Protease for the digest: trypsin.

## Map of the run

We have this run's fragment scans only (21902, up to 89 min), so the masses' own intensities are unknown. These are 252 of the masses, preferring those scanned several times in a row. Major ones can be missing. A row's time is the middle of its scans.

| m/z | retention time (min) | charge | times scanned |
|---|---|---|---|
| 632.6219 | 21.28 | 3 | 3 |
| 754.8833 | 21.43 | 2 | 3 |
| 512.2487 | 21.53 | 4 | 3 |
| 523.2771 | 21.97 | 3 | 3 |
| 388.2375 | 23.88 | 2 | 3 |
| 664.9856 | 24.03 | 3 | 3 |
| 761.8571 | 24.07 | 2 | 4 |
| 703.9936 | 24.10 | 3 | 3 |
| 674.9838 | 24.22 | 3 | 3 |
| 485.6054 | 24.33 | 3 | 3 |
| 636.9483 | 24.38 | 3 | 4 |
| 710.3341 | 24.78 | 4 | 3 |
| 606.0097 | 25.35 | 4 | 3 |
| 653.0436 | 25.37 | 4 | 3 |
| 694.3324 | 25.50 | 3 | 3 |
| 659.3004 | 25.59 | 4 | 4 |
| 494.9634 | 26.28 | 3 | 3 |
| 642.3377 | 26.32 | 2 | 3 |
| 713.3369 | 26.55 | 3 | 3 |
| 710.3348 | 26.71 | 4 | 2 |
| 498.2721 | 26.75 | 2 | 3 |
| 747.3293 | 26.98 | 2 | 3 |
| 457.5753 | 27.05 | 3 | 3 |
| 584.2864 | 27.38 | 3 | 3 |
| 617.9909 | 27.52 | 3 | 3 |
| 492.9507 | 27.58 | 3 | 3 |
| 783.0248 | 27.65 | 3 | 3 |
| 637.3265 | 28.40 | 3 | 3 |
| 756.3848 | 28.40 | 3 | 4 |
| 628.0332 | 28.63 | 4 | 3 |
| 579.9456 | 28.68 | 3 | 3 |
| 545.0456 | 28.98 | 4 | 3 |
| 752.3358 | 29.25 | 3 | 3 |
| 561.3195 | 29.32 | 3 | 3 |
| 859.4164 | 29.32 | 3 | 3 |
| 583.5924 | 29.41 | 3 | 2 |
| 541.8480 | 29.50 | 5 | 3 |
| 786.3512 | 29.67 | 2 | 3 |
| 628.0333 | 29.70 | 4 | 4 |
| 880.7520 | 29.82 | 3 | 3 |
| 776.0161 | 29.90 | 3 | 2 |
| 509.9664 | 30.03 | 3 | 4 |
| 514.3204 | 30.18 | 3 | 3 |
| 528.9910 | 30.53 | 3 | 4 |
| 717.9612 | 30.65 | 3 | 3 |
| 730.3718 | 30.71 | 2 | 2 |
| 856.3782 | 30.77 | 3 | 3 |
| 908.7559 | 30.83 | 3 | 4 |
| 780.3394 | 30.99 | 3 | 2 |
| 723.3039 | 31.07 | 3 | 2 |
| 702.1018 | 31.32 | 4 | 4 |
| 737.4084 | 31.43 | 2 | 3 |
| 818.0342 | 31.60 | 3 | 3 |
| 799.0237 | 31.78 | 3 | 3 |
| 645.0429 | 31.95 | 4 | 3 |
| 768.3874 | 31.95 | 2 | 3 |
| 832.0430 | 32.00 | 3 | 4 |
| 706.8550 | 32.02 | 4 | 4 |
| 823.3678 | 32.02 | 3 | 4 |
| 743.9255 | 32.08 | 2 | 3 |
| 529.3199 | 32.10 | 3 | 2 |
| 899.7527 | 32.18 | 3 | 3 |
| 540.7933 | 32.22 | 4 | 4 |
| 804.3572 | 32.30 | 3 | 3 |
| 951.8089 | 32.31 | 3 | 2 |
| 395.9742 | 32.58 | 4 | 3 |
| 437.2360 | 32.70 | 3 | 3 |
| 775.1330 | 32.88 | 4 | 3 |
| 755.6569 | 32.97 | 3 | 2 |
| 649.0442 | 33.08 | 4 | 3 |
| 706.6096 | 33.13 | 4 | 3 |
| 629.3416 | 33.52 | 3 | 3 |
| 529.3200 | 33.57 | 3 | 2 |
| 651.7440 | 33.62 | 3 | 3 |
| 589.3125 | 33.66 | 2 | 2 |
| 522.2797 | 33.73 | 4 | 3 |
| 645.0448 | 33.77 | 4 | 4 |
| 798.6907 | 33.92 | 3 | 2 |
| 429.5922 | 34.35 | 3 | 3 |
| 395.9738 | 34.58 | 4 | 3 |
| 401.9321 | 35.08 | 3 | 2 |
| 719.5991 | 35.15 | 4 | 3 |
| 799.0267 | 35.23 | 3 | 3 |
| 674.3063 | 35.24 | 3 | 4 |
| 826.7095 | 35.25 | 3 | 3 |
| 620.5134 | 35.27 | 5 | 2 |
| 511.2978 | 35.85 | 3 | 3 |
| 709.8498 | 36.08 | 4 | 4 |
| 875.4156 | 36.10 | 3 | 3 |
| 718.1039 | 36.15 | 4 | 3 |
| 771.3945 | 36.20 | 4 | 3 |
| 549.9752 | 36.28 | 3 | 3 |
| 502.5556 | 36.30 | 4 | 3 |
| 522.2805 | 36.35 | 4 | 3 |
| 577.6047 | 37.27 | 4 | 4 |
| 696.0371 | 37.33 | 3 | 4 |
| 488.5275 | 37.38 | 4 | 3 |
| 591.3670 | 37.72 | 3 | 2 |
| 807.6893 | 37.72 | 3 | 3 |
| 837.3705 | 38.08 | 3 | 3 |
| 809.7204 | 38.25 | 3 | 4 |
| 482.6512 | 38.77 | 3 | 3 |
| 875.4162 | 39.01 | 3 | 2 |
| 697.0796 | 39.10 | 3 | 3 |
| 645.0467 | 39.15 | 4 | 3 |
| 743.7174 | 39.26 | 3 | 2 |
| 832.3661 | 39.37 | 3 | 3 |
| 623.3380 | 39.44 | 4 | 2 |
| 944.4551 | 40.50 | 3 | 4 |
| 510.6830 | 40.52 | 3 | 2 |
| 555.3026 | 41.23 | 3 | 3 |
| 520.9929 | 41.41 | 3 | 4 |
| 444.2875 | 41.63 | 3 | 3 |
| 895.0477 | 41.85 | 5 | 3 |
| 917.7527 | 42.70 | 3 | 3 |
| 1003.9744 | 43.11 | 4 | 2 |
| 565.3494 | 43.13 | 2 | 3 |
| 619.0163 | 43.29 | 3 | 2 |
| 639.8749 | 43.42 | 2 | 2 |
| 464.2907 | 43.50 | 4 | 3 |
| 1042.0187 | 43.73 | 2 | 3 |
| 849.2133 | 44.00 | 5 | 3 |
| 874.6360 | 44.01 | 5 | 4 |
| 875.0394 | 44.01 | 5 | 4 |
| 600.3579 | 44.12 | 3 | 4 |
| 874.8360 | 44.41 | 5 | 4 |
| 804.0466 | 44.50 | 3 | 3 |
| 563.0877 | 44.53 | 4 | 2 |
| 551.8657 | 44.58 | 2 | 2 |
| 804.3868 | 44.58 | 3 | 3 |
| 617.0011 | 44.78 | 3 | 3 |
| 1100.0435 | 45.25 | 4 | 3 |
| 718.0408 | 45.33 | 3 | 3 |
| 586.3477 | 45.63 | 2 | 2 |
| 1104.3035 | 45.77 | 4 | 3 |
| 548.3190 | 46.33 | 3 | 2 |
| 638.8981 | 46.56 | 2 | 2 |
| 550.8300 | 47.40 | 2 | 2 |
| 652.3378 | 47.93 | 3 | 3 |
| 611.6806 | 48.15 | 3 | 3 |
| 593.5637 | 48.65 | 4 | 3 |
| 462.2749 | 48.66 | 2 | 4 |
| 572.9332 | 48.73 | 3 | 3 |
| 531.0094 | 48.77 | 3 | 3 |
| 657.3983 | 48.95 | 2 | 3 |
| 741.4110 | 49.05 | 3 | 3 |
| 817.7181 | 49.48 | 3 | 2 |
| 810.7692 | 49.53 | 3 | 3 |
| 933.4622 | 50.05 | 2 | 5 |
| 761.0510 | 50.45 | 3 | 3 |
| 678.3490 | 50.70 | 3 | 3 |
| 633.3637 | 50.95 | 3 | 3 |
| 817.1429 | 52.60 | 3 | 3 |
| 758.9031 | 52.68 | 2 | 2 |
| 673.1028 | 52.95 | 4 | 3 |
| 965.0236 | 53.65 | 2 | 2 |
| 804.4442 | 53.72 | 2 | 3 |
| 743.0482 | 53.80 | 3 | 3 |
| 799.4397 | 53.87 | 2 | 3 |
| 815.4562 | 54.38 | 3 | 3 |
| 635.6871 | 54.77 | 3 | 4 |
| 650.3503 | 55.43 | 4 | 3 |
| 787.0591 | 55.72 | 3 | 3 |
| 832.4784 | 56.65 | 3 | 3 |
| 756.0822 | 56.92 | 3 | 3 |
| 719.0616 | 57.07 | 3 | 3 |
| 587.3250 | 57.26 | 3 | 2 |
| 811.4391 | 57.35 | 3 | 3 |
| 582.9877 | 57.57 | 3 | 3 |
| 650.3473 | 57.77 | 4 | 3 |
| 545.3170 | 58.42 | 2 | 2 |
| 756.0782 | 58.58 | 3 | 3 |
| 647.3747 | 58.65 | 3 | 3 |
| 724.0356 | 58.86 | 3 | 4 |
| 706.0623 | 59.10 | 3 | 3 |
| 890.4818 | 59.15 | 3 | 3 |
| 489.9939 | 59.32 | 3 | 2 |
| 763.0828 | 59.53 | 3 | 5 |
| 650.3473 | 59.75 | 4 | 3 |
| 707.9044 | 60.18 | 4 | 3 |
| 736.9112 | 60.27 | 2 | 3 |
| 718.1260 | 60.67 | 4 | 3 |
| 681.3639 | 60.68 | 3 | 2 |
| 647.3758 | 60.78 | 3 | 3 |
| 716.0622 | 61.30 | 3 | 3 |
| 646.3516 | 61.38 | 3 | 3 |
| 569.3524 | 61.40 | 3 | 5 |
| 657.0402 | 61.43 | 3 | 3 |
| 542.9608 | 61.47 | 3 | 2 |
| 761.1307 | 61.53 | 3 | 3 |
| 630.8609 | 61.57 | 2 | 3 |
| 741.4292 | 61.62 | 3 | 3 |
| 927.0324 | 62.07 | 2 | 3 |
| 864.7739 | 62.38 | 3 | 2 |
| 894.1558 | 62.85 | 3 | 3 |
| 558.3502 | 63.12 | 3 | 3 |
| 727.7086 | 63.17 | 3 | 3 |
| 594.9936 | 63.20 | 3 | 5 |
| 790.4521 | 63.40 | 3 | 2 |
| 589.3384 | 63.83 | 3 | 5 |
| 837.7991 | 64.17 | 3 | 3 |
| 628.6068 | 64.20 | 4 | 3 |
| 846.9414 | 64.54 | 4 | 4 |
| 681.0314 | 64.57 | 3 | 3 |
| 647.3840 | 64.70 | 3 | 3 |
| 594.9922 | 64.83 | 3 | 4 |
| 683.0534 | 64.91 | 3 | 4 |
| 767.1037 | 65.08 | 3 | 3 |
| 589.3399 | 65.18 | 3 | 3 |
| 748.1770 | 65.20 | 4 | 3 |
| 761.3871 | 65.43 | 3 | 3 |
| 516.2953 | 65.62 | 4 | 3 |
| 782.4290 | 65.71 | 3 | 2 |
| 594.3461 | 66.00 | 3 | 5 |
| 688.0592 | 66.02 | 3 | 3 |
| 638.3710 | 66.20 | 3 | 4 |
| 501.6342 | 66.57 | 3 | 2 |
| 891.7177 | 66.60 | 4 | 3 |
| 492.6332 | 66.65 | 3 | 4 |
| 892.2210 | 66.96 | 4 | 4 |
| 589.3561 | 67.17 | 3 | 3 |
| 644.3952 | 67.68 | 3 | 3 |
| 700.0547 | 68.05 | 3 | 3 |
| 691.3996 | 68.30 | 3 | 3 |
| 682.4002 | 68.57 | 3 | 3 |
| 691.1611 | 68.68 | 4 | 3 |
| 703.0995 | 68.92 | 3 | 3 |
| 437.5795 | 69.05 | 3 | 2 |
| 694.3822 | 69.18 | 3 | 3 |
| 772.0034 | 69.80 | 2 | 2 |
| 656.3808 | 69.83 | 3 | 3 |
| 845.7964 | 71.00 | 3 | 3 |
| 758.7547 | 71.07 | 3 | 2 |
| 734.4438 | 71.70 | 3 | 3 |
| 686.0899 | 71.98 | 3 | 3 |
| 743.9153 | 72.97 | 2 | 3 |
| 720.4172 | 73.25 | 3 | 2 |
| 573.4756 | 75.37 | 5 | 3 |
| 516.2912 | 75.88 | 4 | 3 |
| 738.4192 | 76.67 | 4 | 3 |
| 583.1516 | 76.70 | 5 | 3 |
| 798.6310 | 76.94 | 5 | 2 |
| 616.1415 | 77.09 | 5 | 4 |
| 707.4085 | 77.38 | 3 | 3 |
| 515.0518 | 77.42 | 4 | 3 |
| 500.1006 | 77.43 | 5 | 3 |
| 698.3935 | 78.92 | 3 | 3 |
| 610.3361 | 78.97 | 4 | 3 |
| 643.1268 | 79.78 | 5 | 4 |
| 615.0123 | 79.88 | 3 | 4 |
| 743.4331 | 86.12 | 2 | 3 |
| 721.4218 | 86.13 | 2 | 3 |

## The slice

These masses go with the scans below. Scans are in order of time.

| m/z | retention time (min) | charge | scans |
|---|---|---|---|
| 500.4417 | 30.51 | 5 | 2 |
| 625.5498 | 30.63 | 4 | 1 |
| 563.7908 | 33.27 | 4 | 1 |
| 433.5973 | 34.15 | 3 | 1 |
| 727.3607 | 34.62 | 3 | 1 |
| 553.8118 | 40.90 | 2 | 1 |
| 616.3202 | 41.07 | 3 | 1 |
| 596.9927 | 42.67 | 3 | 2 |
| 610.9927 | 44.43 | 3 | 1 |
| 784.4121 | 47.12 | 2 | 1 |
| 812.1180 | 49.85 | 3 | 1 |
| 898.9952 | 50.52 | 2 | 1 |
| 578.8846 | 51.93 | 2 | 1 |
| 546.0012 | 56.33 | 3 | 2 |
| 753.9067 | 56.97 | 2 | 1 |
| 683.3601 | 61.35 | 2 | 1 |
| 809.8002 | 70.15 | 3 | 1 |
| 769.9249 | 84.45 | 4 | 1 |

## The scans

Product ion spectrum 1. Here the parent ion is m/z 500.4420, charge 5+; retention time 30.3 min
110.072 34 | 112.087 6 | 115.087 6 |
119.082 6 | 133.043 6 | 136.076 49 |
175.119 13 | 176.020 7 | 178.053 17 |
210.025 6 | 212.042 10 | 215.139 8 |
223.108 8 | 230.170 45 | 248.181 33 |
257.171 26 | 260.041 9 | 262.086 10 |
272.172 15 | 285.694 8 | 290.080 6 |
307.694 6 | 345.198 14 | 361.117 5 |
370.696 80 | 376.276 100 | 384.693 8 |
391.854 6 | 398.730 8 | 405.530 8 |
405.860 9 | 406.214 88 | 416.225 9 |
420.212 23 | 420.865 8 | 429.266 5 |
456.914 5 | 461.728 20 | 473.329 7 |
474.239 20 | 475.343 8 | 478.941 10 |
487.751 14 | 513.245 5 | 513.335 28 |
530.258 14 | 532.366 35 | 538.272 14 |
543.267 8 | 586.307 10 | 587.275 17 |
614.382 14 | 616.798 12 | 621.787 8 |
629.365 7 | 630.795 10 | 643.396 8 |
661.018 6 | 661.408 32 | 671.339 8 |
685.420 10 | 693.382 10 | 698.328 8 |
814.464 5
Ion assignments:
m/z 376.276: y1 +K[+229.1629]
m/z 513.335: y2 +H
m/z 257.171: y2^2
m/z 614.382: y3 +T
m/z 307.694: y3^2
m/z 685.420: y4 +A
m/z 814.464: y5 +E
m/z 487.751: y6^2 +C[+57.0215]
m/z 538.272: y7^2 +T
m/z 345.198: b1 +[+229.1629]-D
m/z 474.239: b2 +E
m/z 461.728: b5^2 +YER
m/z 530.258: b6^2 +H
m/z 587.275: b7^2 +N
m/z 391.854: b7^3
m/z 630.795: b8^2 +S
m/z 420.865: b8^3
m/z 398.730: y5-H2O^2
m/z 621.787: b8-H2O^2
m/z 262.086: int. TC[+57.0215]
m/z 290.080: int. C[+57.0215]E
m/z 361.117: int. C[+57.0215]EA
m/z 110.072: immonium H
m/z 112.087: immonium R-NH3
m/z 133.043: immonium C(cam)
m/z 136.076: immonium Y
m/z 230.170: intact tag
Peptide matches:
* [+229.1629]-DEYERHNSYTC[+57.0215]EATHK[+229.1629]: 99%

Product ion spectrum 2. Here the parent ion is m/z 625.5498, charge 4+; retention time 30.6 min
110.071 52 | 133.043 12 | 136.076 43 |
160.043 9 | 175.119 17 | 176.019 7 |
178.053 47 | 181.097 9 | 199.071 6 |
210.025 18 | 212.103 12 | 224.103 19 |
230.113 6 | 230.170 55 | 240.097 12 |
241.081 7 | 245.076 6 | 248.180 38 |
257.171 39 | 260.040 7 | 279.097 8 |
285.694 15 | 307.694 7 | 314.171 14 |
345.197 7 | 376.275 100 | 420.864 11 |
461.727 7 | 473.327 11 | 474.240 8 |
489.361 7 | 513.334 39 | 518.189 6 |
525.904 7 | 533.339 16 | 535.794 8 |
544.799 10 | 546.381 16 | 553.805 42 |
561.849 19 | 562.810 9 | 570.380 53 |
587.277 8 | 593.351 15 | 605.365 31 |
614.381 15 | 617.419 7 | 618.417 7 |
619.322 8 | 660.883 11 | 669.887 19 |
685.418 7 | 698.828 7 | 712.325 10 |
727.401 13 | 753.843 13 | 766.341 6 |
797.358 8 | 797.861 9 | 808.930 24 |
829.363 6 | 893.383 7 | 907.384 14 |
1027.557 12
Ion assignments:
m/z 376.275: y1 +K[+229.1629]
m/z 513.334: y2 +H
m/z 257.171: y2^2
m/z 614.381: y3 +T
m/z 307.694: y3^2
m/z 685.418: y4 +A
m/z 345.197: b1 +[+229.1629]-D
m/z 474.240: b2 +E
m/z 766.341: b4 +YE
m/z 461.727: b5^2 +R
m/z 587.277: b7^2 +HN
m/z 420.864: b8^3 +S
m/z 712.325: b9^2 +Y
m/z 907.384: b12^2 +TC[+57.0215]E
m/z 753.843: b10-H2O^2
m/z 110.071: immonium H
m/z 133.043: immonium C(cam)
m/z 136.076: immonium Y
m/z 230.170: intact tag
Peptide matches:
* [+229.1629]-DEYERHNSYTC[+57.0215]EATHK[+229.1629] at M+1: 99%

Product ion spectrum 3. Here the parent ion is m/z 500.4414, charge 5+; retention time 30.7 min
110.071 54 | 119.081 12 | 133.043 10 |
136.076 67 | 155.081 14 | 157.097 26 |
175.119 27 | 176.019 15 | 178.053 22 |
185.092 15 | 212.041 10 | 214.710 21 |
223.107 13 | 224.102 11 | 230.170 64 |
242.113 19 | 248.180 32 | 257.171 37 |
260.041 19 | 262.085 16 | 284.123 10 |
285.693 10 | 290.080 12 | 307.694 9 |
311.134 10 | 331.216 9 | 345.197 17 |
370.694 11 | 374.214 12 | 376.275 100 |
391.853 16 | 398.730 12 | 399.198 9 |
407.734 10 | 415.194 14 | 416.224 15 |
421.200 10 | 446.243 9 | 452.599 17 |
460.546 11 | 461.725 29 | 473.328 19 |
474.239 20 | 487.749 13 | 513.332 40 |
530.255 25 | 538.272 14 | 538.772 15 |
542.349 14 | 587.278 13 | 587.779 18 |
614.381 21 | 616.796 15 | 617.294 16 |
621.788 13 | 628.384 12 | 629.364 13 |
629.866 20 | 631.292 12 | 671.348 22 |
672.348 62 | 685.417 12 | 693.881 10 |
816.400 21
The same precursor as scan 1 and at about the same time. Shared peaks include that scan's y1, y2, y2^2, y3, y3^2, y4, y6^2 and y7^2.
Ion assignments:
m/z 376.275: y1 +K[+229.1629]
m/z 513.332: y2 +H
m/z 257.171: y2^2
m/z 614.381: y3 +T
m/z 307.694: y3^2
m/z 685.417: y4 +A
m/z 407.734: y5^2 +E
m/z 487.749: y6^2 +C[+57.0215]
m/z 538.272: y7^2 +T
m/z 345.197: b1 +[+229.1629]-D
m/z 474.239: b2 +E
m/z 461.725: b5^2 +YER
m/z 530.255: b6^2 +H
m/z 587.278: b7^2 +N
m/z 391.853: b7^3
m/z 398.730: y5-H2O^2
m/z 621.788: b8-H2O^2
m/z 446.243: a2
m/z 262.085: int. TC[+57.0215]
m/z 290.080: int. C[+57.0215]E
m/z 110.071: immonium H
m/z 133.043: immonium C(cam)
m/z 136.076: immonium Y
m/z 230.170: intact tag
m/z 538.772: y7^2 iso1
m/z 587.779: b7^2 iso1
Peptide matches:
* [+229.1629]-DEYERHNSYTC[+57.0215]EATHK[+229.1629]: 99%

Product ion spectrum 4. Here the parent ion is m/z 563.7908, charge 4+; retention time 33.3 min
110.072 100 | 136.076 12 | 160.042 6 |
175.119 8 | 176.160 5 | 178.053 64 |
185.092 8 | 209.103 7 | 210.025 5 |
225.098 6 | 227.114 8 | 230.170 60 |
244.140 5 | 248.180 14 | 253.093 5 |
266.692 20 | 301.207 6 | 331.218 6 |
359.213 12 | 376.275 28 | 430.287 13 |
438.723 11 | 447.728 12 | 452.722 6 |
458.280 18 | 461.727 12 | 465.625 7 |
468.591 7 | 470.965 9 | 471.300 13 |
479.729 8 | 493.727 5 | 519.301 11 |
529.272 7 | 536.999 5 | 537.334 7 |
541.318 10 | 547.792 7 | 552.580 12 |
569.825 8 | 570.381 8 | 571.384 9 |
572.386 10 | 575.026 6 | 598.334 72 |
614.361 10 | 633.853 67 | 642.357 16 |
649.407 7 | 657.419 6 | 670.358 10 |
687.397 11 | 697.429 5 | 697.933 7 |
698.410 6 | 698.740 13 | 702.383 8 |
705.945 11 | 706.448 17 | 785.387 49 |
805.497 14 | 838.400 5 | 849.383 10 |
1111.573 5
Ion assignments:
m/z 376.275: y1 +K[+229.1629]
m/z 266.692: y2^2 +R
m/z 519.301: y7^2
m/z 569.825: y8^2 +T
m/z 598.334: y9^2 +G
m/z 633.853: y10^2 +A
m/z 702.383: y11^2 +H
m/z 468.591: y11^3
m/z 359.213: b1 +[+229.1629]-E
m/z 458.280: b2 +V
m/z 849.383: b5 +M[+15.9949]ED
m/z 493.727: b6^2 +H
m/z 687.397: y4-NH3
m/z 541.318: b3-CH4SO
m/z 670.358: b4-CH4SO
m/z 785.387: b5-CH4SO
m/z 331.218: a1
m/z 430.287: a2
m/z 547.792: precursor-CH4SO^4
m/z 209.103: int. HA
m/z 225.098: int. DH-CO
m/z 253.093: int. DH
m/z 110.072: immonium H
m/z 136.076: immonium Y
m/z 230.170: intact tag
Peptide matches:
* [+229.1629]-EVM[+15.9949]EDHAGTYGLGDRK[+229.1629]: 99%

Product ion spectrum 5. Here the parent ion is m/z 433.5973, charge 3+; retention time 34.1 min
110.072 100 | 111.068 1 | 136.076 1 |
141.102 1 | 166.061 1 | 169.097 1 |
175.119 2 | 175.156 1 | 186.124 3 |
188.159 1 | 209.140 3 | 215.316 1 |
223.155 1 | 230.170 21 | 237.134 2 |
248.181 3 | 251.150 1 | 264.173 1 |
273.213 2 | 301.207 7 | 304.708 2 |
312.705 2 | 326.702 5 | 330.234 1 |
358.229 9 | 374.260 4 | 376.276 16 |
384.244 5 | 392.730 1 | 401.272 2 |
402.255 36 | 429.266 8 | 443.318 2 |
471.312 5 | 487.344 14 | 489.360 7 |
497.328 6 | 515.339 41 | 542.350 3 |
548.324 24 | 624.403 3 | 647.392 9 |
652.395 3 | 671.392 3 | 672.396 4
Ion assignments:
m/z 376.276: y1 +K[+229.1629]
m/z 548.324: y3 +DG
m/z 647.392: y4 +V
m/z 392.730: y5^2 +H
m/z 301.207: b1 +[+229.1629]-A
m/z 402.255: b2 +T
m/z 515.339: b3 +I
m/z 652.395: b4 +H
m/z 326.702: b4^2
m/z 384.244: b2-H2O
m/z 497.328: b3-H2O
m/z 273.213: a1
m/z 374.260: a2
m/z 487.344: a3
m/z 624.403: a4
m/z 209.140: int. HV-CO
m/z 223.155: int. IH-CO
m/z 237.134: int. HV
m/z 251.150: int. IH
m/z 110.072: immonium H
m/z 230.170: intact tag
Peptide matches:
* [+229.1629]-ATIHVDGK[+229.1629]: 95%

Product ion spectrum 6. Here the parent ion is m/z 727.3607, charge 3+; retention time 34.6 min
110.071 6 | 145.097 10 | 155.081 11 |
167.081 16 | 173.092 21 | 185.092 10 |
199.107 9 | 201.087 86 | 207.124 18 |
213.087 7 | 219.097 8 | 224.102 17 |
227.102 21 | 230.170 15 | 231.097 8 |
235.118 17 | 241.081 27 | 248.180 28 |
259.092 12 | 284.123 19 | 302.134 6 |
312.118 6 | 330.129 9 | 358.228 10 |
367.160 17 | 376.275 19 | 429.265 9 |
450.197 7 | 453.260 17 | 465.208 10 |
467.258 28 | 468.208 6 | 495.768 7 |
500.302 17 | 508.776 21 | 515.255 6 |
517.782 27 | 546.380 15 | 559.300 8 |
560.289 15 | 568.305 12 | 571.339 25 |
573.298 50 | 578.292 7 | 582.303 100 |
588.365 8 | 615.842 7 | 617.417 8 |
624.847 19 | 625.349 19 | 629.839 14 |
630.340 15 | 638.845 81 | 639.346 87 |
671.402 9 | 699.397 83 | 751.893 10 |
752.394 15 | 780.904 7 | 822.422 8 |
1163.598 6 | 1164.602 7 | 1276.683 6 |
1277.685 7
Ion assignments: none made
Peptide matches: unidentified

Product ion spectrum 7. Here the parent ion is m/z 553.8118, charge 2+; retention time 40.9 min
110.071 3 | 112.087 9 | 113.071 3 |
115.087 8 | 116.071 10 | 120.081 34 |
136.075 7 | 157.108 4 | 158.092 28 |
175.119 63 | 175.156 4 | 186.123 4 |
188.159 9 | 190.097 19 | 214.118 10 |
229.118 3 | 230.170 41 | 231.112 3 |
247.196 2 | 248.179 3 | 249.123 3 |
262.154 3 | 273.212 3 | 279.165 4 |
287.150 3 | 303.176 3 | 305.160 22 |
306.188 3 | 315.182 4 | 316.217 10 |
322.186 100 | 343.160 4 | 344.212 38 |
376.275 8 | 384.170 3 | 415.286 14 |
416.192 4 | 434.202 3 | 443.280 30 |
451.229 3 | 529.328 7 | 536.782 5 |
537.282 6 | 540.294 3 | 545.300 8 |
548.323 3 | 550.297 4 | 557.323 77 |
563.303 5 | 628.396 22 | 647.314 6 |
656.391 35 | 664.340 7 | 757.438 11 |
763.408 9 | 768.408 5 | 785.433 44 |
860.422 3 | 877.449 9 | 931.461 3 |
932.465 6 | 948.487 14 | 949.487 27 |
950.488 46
Ion assignments:
m/z 175.119: y1 +R
m/z 322.186: y2 +F
m/z 451.229: y3 +E
m/z 550.297: y4 +V
m/z 664.340: y5 +N
m/z 763.408: y6 +V
m/z 344.212: b1 +[+229.1629]-N
m/z 443.280: b2 +V
m/z 557.323: b3 +N
m/z 656.391: b4 +V
m/z 785.433: b5 +E
m/z 157.108: y1-H2O
m/z 158.092: y1-NH3
m/z 305.160: y2-NH3
m/z 434.202: y3-NH3
m/z 647.314: y5-NH3
m/z 540.294: b3-NH3
m/z 768.408: b5-NH3
m/z 316.217: a1
m/z 415.286: a2
m/z 529.328: a3
m/z 628.396: a4
m/z 757.438: a5
m/z 545.300: precursor-NH3^2
m/z 186.123: int. VN-CO
m/z 214.118: int. VN
m/z 229.118: int. VE
m/z 343.160: int. NVE
m/z 112.087: immonium R-NH3
m/z 120.081: immonium F
m/z 230.170: intact tag
Peptide matches:
* [+229.1629]-NVNVEFR: 99%

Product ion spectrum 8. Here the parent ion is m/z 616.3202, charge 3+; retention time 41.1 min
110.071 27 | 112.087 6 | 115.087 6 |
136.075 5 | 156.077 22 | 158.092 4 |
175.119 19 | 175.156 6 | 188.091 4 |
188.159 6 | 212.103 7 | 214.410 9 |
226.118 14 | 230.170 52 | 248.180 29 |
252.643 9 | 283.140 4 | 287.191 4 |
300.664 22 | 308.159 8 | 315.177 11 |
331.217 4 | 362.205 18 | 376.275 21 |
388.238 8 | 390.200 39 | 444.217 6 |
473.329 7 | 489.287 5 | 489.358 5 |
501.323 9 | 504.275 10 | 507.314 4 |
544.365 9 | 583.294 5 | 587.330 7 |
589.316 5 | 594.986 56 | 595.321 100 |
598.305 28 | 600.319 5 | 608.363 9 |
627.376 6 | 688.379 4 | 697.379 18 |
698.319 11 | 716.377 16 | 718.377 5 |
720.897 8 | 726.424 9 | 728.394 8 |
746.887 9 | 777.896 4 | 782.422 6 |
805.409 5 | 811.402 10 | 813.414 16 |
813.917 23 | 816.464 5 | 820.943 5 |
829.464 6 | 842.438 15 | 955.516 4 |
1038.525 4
Ion assignments:
m/z 175.119: y1 +R
m/z 390.200: b1 +[+229.1629]-C[+57.0215]
m/z 728.394: b4 +PQI
m/z 842.438: b5 +N
m/z 955.516: b6 +L
m/z 158.092: y1-NH3
m/z 315.177: y3-CH4SO
m/z 444.217: y4-CH4SO
m/z 600.319: y5-CH4SO
m/z 362.205: a1
m/z 594.986: precursor-CH4SO^3
m/z 112.087: immonium R-NH3
m/z 230.170: intact tag
m/z 595.321: precursor-CH4SO^3 iso1
Peptide matches:
* [+229.1629]-C[+57.0215]PQINLIDREGM[+15.9949]R: 90%
Apparently also in the isolation window: [+229.1629]-TQQEIPNAETMK[+229.1629]/3 at m/z 616.67, with y1 376.275, y2 507.314, b3 587.330, y3 608.363, b4 716.377, b5 829.464

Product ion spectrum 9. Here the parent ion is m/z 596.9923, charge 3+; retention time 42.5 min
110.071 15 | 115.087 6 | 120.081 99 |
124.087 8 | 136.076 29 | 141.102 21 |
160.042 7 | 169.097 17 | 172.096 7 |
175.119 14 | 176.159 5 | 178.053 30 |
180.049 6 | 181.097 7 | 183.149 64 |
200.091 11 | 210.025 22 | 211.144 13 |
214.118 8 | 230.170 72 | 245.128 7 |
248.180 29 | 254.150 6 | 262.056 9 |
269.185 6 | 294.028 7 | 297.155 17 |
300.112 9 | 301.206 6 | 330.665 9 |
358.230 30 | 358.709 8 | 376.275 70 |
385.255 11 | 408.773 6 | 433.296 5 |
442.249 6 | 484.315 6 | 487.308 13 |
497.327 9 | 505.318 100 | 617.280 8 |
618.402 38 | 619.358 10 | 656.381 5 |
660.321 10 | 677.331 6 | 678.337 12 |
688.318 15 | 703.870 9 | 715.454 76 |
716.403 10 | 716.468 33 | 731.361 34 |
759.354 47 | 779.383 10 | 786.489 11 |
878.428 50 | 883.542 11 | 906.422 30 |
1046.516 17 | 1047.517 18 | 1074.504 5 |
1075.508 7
Ion assignments:
m/z 376.275: y1 +K[+229.1629]
m/z 505.318: y2 +E
m/z 618.402: y3 +I
m/z 715.454: y4 +P
m/z 358.230: y4^2
m/z 786.489: y5 +A
m/z 883.542: y6 +P
m/z 617.280: b5
m/z 688.318: b6 +A
m/z 759.354: b7 +A
m/z 906.422: b8 +F
m/z 1074.504: b10 +PA
m/z 487.308: y2-H2O
m/z 300.112: b2-NH3
m/z 200.091: b3-NH3^2
m/z 660.321: a6
m/z 731.361: a7
m/z 878.428: a8
m/z 1046.516: a10
m/z 141.102: int. PA-CO
m/z 169.097: int. PA
m/z 183.149: int. PI-CO
m/z 211.144: int. PI
m/z 214.118: int. VN
m/z 245.128: int. FP
m/z 120.081: immonium F
m/z 230.170: intact tag
m/z 1047.517: a10 iso1
m/z 1075.508: b10 iso1
Peptide matches:
* C[+57.0215]RVNSAAFPAPIEK[+229.1629]: 99%

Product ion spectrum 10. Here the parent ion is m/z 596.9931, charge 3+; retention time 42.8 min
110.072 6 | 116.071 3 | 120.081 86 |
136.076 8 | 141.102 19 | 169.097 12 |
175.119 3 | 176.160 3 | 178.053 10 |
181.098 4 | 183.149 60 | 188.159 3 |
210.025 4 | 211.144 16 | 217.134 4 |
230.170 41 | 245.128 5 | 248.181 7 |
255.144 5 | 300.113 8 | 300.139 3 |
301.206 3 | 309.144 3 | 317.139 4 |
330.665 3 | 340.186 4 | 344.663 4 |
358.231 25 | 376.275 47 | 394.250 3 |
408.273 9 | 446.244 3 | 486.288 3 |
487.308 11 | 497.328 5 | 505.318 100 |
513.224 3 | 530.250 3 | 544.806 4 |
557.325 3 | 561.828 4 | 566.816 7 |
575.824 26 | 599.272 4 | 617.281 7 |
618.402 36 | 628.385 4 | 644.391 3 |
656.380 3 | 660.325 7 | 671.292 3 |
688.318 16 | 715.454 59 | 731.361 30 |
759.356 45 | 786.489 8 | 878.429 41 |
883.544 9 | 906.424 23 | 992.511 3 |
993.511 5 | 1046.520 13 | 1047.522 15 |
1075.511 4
Same precursor as scan 9 and at about the same time. Shared peaks include scan 9's b8, y1, y2, y3, y4, y4^2, y5 and y6.
Ion assignments:
m/z 376.275: y1 +K[+229.1629]
m/z 505.318: y2 +E
m/z 618.402: y3 +I
m/z 715.454: y4 +P
m/z 358.231: y4^2
m/z 786.489: y5 +A
m/z 883.544: y6 +P
m/z 317.139: b2 +C[+57.0215]R
m/z 530.250: b4 +VN
m/z 617.281: b5 +S
m/z 309.144: b5^2
m/z 688.318: b6 +A
m/z 344.663: b6^2
m/z 759.356: b7 +A
m/z 906.424: b8 +F
m/z 487.308: y2-H2O
m/z 300.113: b2-NH3
m/z 513.224: b4-NH3
m/z 599.272: b5-H2O
m/z 300.139: b5-H2O^2
m/z 671.292: b6-NH3
m/z 660.325: a6
m/z 731.361: a7
m/z 878.429: a8
m/z 141.102: int. PA-CO
m/z 169.097: int. PA
m/z 183.149: int. PI-CO
m/z 211.144: int. PI
m/z 217.134: int. FP-CO
m/z 245.128: int. FP
m/z 340.186: int. PIE
m/z 120.081: immonium F
m/z 230.170: intact tag
Peptide matches:
* C[+57.0215]RVNSAAFPAPIEK[+229.1629]: 99%

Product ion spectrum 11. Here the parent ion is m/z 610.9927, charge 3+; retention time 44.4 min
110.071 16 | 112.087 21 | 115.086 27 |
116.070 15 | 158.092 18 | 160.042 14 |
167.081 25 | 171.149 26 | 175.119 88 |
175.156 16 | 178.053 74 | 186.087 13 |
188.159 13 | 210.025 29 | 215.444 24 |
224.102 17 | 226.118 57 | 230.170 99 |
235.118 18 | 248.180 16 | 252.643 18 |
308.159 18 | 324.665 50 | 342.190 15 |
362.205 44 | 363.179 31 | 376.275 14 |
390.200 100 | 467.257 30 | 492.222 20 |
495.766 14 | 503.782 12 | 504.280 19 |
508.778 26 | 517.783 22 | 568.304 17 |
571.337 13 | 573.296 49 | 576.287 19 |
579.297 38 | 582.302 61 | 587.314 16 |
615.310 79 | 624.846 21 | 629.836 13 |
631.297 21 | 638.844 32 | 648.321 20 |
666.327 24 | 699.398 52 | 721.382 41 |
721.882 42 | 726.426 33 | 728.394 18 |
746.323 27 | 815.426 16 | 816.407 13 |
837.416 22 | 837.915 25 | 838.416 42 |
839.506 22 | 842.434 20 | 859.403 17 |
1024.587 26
Against scan 8, the neutral mass is about 15.98 Da lighter. Recurring here: that scan's b1, b4, b5 and y1.
Ion assignments:
m/z 175.119: y1 +R
m/z 363.179: y3 +GM
m/z 492.222: y4 +E
m/z 648.321: y5 +R
m/z 324.665: y5^2
m/z 721.382: y12^2
m/z 390.200: b1 +[+229.1629]-C[+57.0215]
m/z 615.310: b3 +PQ
m/z 728.394: b4 +I
m/z 842.434: b5 +N
m/z 158.092: y1-NH3
m/z 631.297: y5-NH3
m/z 746.323: y6-NH3
m/z 859.403: y7-NH3
m/z 362.205: a1
m/z 587.314: a3
m/z 112.087: immonium R-NH3
m/z 230.170: intact tag
m/z 721.882: y12^2 iso1
Peptide matches:
* [+229.1629]-C[+57.0215]PQINLIDREGMR: 90%

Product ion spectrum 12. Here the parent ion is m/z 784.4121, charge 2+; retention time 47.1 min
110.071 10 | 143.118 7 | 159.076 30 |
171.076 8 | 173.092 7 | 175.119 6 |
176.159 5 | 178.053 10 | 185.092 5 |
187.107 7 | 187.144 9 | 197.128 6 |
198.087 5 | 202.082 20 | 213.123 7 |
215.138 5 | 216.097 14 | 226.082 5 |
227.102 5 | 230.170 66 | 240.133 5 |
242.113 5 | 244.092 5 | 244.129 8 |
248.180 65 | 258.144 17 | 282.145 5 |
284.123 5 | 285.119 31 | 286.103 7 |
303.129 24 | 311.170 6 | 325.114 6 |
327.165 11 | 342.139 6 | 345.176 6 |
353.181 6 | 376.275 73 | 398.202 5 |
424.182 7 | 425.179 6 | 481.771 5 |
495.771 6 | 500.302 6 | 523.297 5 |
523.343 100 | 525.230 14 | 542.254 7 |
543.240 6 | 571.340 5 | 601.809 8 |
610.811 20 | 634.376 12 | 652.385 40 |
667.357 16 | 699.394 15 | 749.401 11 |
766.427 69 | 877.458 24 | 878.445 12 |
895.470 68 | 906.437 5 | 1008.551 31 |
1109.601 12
Ion assignments:
m/z 376.275: y1 +K[+229.1629]
m/z 523.343: y2 +F
m/z 652.385: y3 +E
m/z 766.427: y4 +N
m/z 895.470: y5 +E
m/z 1008.551: y6 +L
m/z 1109.601: y7 +T
m/z 159.076: b2 +TG
m/z 258.144: b3 +V
m/z 345.176: b4 +S
m/z 634.376: y3-H2O
m/z 749.401: y4-NH3
m/z 877.458: y5-H2O
m/z 878.445: y5-NH3
m/z 495.771: y6-H2O^2
m/z 240.133: b3-H2O
m/z 327.165: b4-H2O
m/z 542.254: b6-H2O
m/z 543.240: b6-NH3
m/z 187.107: int. VS
m/z 187.144: int. TL-CO
m/z 197.128: int. TL-H2O
m/z 198.087: int. NT-H2O
m/z 202.082: int. SN
m/z 215.138: int. TL
m/z 216.097: int. NT
m/z 226.082: int. EN-H2O
m/z 244.092: int. EN
m/z 244.129: int. GVS
m/z 285.119: int. SNT-H2O
m/z 303.129: int. SNT
m/z 230.170: intact tag
Peptide matches:
* TGVSNTLENEFK[+229.1629]: 99%

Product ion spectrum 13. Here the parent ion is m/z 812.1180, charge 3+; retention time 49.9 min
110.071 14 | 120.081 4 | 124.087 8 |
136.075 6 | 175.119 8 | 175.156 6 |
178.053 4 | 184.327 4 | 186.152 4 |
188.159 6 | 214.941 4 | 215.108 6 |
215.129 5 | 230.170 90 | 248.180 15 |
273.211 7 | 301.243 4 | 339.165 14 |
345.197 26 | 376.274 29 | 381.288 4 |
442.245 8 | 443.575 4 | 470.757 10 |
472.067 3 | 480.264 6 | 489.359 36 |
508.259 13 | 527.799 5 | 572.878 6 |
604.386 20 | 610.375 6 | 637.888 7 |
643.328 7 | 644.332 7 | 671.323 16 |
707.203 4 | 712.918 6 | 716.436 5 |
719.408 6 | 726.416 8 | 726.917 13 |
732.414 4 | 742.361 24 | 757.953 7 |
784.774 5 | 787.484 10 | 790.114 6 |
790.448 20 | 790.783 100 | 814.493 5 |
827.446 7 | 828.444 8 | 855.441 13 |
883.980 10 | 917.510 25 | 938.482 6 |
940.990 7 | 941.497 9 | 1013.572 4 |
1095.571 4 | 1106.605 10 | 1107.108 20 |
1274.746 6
Ion assignments:
m/z 376.274: y1 +K[+229.1629]
m/z 489.359: y2 +L
m/z 604.386: y3 +D
m/z 719.408: y4 +D
m/z 917.510: y6 +PT
m/z 637.888: y7^2 +K[+229.1629]
m/z 345.197: b1 +[+229.1629]-D
m/z 508.259: b2 +Y
m/z 671.323: b3 +Y
m/z 742.361: b4 +A
m/z 855.441: b5 +I
m/z 938.482: b6-CH4SO
m/z 480.264: a2
m/z 643.328: a3
m/z 827.446: a5
m/z 790.114: precursor-CH4SO^3
m/z 136.075: immonium Y
m/z 230.170: intact tag
m/z 644.332: a3 iso1
m/z 790.448: precursor-CH4SO^3 iso1
m/z 790.783: precursor-CH4SO^3 iso2
m/z 828.444: a5 iso1
Peptide matches:
* [+229.1629]-DYYAIM[+15.9949]GVK[+229.1629]PTDDLK[+229.1629] at M+2: 99%

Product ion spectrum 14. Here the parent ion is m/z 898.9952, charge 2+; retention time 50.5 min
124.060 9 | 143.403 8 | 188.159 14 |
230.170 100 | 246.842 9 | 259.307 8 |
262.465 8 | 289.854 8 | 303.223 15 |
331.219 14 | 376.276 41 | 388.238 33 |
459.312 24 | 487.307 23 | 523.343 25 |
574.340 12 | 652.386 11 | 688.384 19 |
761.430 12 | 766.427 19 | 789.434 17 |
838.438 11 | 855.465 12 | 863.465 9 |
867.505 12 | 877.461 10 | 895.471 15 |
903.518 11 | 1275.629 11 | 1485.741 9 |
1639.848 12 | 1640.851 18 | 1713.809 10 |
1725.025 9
Compared with scan 12, the neutral mass is about 229.17 Da heavier. The peaks in common include that scan's y1, y2, y3, y4 and y5. Shifted by that mass: that scan's b2 to 388.238, b3 to 487.307, b4 to 574.340.
Ion assignments:
m/z 376.276: y1 +K[+229.1629]
m/z 523.343: y2 +F
m/z 652.386: y3 +E
m/z 766.427: y4 +N
m/z 895.471: y5 +E
m/z 331.219: b1 +[+229.1629]-T
m/z 388.238: b2 +G
m/z 487.307: b3 +V
m/z 574.340: b4 +S
m/z 688.384: b5 +N
m/z 789.434: b6 +T
m/z 877.461: y5-H2O
m/z 303.223: a1
m/z 459.312: a3
m/z 761.430: a6
m/z 230.170: intact tag
Peptide matches:
* [+229.1629]-TGVSNTLENEFK[+229.1629]: 99%

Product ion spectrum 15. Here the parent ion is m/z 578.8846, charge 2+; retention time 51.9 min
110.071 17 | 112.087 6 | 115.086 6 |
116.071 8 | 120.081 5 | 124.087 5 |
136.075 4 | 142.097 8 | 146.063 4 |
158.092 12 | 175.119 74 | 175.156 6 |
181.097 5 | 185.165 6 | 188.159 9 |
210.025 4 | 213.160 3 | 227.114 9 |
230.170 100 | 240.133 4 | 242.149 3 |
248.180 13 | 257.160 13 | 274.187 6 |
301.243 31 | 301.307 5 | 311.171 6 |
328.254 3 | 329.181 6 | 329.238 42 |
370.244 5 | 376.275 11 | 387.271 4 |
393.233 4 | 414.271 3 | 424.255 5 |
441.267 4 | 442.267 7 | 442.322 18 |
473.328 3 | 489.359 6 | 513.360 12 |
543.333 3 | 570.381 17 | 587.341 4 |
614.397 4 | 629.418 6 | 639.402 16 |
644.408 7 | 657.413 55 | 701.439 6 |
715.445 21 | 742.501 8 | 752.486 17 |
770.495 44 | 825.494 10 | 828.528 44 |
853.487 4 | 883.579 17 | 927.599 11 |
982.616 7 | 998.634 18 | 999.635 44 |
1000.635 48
Ion assignments:
m/z 175.119: y1 +R
m/z 274.187: y2 +V
m/z 387.271: y3 +I
m/z 644.408: y6 +GSI
m/z 715.445: y7 +A
m/z 828.528: y8 +L
m/z 329.238: b1 +[+229.1629]-V
m/z 442.322: b2 +L
m/z 513.360: b3 +A
m/z 570.381: b4 +G
m/z 657.413: b5 +S
m/z 770.495: b6 +I
m/z 883.579: b7 +I
m/z 158.092: y1-NH3
m/z 257.160: y2-NH3
m/z 370.244: y3-NH3
m/z 639.402: b5-H2O
m/z 752.486: b6-H2O
m/z 301.243: a1
m/z 629.418: a5
m/z 742.501: a6
m/z 185.165: int. IV-CO
m/z 213.160: int. IV
m/z 242.149: int. LAG
m/z 329.181: int. LAGS
m/z 112.087: immonium R-NH3
m/z 230.170: intact tag
Peptide matches:
* [+229.1629]-VLAGSIIVR: 99%

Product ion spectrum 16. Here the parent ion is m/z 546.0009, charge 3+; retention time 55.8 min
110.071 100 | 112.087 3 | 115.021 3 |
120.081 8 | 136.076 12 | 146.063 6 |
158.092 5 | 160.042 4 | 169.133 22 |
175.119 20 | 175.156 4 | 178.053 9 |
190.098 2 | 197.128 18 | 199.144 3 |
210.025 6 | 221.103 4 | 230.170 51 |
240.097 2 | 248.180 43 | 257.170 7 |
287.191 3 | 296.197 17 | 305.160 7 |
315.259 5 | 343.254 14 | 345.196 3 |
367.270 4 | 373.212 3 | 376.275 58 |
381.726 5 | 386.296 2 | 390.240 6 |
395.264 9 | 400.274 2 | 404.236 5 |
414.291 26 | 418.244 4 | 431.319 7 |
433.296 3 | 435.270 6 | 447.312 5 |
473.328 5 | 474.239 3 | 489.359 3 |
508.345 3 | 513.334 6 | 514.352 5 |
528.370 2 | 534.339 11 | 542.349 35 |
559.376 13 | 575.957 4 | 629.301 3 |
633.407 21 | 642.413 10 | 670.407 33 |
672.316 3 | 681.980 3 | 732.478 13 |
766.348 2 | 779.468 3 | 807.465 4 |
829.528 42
Ion assignments:
m/z 175.119: y1 +R
m/z 435.270: y3 +LF
m/z 534.339: y4 +V
m/z 633.407: y5 +V
m/z 732.478: y6 +V
m/z 829.528: y7 +P
m/z 343.254: b1 +[+229.1629]-L
m/z 414.291: b2 +A
m/z 542.349: b3 +Q
m/z 670.407: b4 +Q
m/z 807.465: b5 +H
m/z 404.236: b5^2
m/z 158.092: y1-NH3
m/z 305.160: y2-NH3
m/z 418.244: y3-NH3
m/z 315.259: a1
m/z 386.296: a2
m/z 514.352: a3
m/z 642.413: a4
m/z 779.468: a5
m/z 169.133: int. PV-CO
m/z 197.128: int. PV
m/z 199.144: int. VV
m/z 296.197: int. PVV
m/z 395.264: int. PVVV
m/z 508.345: int. PVVVL
m/z 110.071: immonium H
m/z 112.087: immonium R-NH3
m/z 120.081: immonium F
m/z 230.170: intact tag
Peptide matches:
* [+229.1629]-LAQQHPVVVLFR: 99%

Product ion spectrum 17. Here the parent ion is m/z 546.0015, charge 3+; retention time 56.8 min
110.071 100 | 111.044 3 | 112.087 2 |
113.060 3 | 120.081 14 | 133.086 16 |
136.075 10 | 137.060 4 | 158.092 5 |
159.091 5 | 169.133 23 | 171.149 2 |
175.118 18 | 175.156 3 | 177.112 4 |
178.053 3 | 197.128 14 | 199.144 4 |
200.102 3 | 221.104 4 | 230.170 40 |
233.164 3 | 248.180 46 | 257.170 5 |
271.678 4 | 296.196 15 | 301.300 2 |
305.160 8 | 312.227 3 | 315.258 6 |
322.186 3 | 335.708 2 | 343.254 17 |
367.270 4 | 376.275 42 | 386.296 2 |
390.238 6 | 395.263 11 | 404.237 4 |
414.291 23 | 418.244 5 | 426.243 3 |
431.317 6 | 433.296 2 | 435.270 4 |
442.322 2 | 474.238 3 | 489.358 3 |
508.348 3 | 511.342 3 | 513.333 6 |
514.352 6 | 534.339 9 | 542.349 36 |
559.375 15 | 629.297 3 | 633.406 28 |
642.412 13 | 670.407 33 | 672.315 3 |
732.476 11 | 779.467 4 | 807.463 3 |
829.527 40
Same precursor as scan 16. Recurring here: scan 16's b5, b5^2, y1, y3, y4, y5, y6 and y7.
Ion assignments:
m/z 175.118: y1 +R
m/z 322.186: y2 +F
m/z 435.270: y3 +L
m/z 534.339: y4 +V
m/z 633.406: y5 +V
m/z 732.476: y6 +V
m/z 829.527: y7 +P
m/z 343.254: b1 +[+229.1629]-L
m/z 414.291: b2 +A
m/z 542.349: b3 +Q
m/z 670.407: b4 +Q
m/z 807.463: b5 +H
m/z 404.237: b5^2
m/z 158.092: y1-NH3
m/z 305.160: y2-NH3
m/z 418.244: y3-NH3
m/z 315.258: a1
m/z 386.296: a2
m/z 514.352: a3
m/z 642.412: a4
m/z 779.467: a5
m/z 169.133: int. PV-CO
m/z 171.149: int. VV-CO
m/z 197.128: int. PV
m/z 199.144: int. VV
m/z 200.102: int. AQ
m/z 296.196: int. PVV
m/z 312.227: int. VVL
m/z 395.263: int. PVVV
m/z 508.348: int. PVVVL
m/z 110.071: immonium H
m/z 112.087: immonium R-NH3
m/z 120.081: immonium F
m/z 230.170: intact tag
Peptide matches:
* [+229.1629]-LAQQHPVVVLFR: 99%

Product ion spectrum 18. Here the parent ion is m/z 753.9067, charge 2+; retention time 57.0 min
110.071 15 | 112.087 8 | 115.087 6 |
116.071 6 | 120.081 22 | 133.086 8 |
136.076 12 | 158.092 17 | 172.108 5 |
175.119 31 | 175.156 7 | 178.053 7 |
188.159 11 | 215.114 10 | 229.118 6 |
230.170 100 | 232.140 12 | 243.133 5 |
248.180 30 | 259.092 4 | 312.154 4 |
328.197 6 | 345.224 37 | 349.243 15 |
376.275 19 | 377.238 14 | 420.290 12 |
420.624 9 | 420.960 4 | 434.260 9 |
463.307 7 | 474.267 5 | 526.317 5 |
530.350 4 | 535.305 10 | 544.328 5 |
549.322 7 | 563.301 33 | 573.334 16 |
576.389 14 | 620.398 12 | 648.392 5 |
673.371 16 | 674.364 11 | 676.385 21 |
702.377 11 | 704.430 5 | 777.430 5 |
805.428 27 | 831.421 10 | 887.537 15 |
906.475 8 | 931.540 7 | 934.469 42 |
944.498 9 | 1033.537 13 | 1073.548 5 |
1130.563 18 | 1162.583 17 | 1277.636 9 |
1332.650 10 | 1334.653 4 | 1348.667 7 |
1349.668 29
Ion assignments:
m/z 175.119: y1 +R
m/z 232.140: y2 +G
m/z 345.224: y3 +L
m/z 474.267: y4 +E
m/z 573.334: y5 +V
m/z 702.377: y6 +E
m/z 831.421: y7 +E
m/z 944.498: y8 +I
m/z 1073.548: y9 +E
m/z 1130.563: y10 +G
m/z 377.238: b1 +[+229.1629]-F
m/z 434.260: b2 +G
m/z 563.301: b3 +E
m/z 676.385: b4 +I
m/z 805.428: b5 +E
m/z 934.469: b6 +E
m/z 1033.537: b7 +V
m/z 1162.583: b8 +E
m/z 158.092: y1-NH3
m/z 215.114: y2-NH3
m/z 328.197: y3-NH3
m/z 349.243: a1
m/z 535.305: a3
m/z 648.392: a4
m/z 777.430: a5
m/z 906.475: a6
m/z 229.118: int. EV
m/z 243.133: int. EI
m/z 259.092: int. EE
m/z 112.087: immonium R-NH3
m/z 120.081: immonium F
m/z 230.170: intact tag
Peptide matches:
* [+229.1629]-FGEIEEVELGR: 99%

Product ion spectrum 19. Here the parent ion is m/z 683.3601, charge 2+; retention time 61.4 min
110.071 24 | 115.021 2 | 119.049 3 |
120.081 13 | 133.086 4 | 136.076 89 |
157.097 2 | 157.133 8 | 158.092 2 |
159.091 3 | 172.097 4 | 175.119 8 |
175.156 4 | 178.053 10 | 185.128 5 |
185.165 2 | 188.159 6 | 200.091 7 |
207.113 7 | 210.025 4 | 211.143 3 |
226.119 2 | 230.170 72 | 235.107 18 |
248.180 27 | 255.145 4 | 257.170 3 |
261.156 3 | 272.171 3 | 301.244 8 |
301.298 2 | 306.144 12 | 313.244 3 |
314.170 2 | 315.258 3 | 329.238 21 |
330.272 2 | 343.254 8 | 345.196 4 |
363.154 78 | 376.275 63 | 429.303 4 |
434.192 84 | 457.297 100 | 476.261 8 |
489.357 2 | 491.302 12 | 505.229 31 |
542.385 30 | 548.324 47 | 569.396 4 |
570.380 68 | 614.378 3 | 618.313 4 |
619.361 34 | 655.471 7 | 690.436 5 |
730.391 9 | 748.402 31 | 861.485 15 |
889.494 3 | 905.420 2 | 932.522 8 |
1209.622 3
Ion assignments: none made
Peptide matches: unassigned

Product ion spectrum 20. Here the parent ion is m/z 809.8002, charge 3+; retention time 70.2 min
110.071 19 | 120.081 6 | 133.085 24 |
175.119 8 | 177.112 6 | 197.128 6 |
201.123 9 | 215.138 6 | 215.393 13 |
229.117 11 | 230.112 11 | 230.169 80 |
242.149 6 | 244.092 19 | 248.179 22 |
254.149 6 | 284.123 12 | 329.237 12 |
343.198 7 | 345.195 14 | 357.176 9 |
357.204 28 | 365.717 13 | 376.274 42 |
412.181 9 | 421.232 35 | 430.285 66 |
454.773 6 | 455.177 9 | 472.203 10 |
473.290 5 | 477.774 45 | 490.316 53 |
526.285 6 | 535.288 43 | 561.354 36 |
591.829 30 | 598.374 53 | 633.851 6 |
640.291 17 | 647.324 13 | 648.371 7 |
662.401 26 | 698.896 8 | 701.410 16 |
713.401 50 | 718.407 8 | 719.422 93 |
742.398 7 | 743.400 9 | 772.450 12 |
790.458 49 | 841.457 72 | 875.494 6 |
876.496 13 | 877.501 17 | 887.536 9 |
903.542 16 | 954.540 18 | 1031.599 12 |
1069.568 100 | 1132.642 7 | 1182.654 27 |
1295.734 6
Ion assignments:
m/z 376.274: y1 +K[+229.1629]
m/z 490.316: y2 +N
m/z 561.354: y3 +A
m/z 662.401: y4 +T
m/z 719.422: y5 +G
m/z 790.458: y6 +A
m/z 903.542: y7 +L
m/z 1031.599: y9 +GA
m/z 1132.642: y10 +T
m/z 329.237: b1 +[+229.1629]-V
m/z 430.285: b2 +T
m/z 598.374: b4 +PA
m/z 713.401: b5 +D
m/z 841.457: b6 +Q
m/z 954.540: b7 +I
m/z 1069.568: b8 +D
m/z 1182.654: b9 +I
m/z 1295.734: b10 +I
m/z 473.290: y2-NH3
m/z 701.410: y5-H2O
m/z 772.450: y6-H2O
m/z 197.128: int. IT-H2O
m/z 201.123: int. ID-CO
m/z 215.138: int. IT
m/z 229.117: int. ID
m/z 230.112: int. TGA
m/z 242.149: int. QI
m/z 244.092: int. DQ
m/z 284.123: int. PAD
m/z 343.198: int. ITGA
m/z 357.176: int. DQI
m/z 412.181: int. PADQ
m/z 472.203: int. DQID
m/z 640.291: int. PADQID
m/z 230.169: intact tag
Peptide matches:
* [+229.1629]-VTPADQIDIITGALAGTANK[+229.1629]: 99%

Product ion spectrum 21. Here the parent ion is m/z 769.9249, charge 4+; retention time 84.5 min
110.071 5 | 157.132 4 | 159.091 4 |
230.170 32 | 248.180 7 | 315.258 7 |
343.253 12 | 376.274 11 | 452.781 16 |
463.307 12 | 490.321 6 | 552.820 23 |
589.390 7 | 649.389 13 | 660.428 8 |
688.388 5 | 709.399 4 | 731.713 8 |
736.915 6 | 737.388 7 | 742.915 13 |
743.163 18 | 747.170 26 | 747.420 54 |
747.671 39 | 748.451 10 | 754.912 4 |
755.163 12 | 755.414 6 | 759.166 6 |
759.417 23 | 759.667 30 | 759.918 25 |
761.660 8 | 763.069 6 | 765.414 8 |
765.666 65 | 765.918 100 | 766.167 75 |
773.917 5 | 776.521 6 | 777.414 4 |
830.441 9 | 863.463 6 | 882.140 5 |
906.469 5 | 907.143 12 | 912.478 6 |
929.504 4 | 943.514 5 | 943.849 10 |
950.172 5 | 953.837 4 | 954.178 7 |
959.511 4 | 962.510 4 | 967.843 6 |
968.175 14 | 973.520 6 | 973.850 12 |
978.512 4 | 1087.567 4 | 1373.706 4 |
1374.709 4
Ion assignments: none made
Peptide matches: unassigned

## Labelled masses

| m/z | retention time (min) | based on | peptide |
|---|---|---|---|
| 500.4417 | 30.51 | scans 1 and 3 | [+229.1629]-DEYERHNSYTC[+57.0215]EATHK[+229.1629] |
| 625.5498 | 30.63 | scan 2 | [+229.1629]-DEYERHNSYTC[+57.0215]EATHK[+229.1629] at M+1 |
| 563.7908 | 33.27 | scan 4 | [+229.1629]-EVM[+15.9949]EDHAGTYGLGDRK[+229.1629] |
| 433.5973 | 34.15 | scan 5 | [+229.1629]-ATIHVDGK[+229.1629] |
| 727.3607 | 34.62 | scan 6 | unknown |
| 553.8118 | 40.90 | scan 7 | [+229.1629]-NVNVEFR |
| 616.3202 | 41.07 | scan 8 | [+229.1629]-C[+57.0215]PQINLIDREGM[+15.9949]R |
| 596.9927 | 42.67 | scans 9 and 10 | C[+57.0215]RVNSAAFPAPIEK[+229.1629] |
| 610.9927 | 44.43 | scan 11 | [+229.1629]-C[+57.0215]PQINLIDREGMR |
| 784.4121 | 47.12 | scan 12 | TGVSNTLENEFK[+229.1629] |
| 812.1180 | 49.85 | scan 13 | [+229.1629]-DYYAIM[+15.9949]GVK[+229.1629]PTDDLK[+229.1629] at M+2 |
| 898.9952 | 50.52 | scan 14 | [+229.1629]-TGVSNTLENEFK[+229.1629] |
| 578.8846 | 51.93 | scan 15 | [+229.1629]-VLAGSIIVR |
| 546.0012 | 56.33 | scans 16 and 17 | [+229.1629]-LAQQHPVVVLFR |
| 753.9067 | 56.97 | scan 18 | [+229.1629]-FGEIEEVELGR |
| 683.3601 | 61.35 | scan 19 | unknown |
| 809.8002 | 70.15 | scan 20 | [+229.1629]-VTPADQIDIITGALAGTANK[+229.1629] |
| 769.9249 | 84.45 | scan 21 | unknown |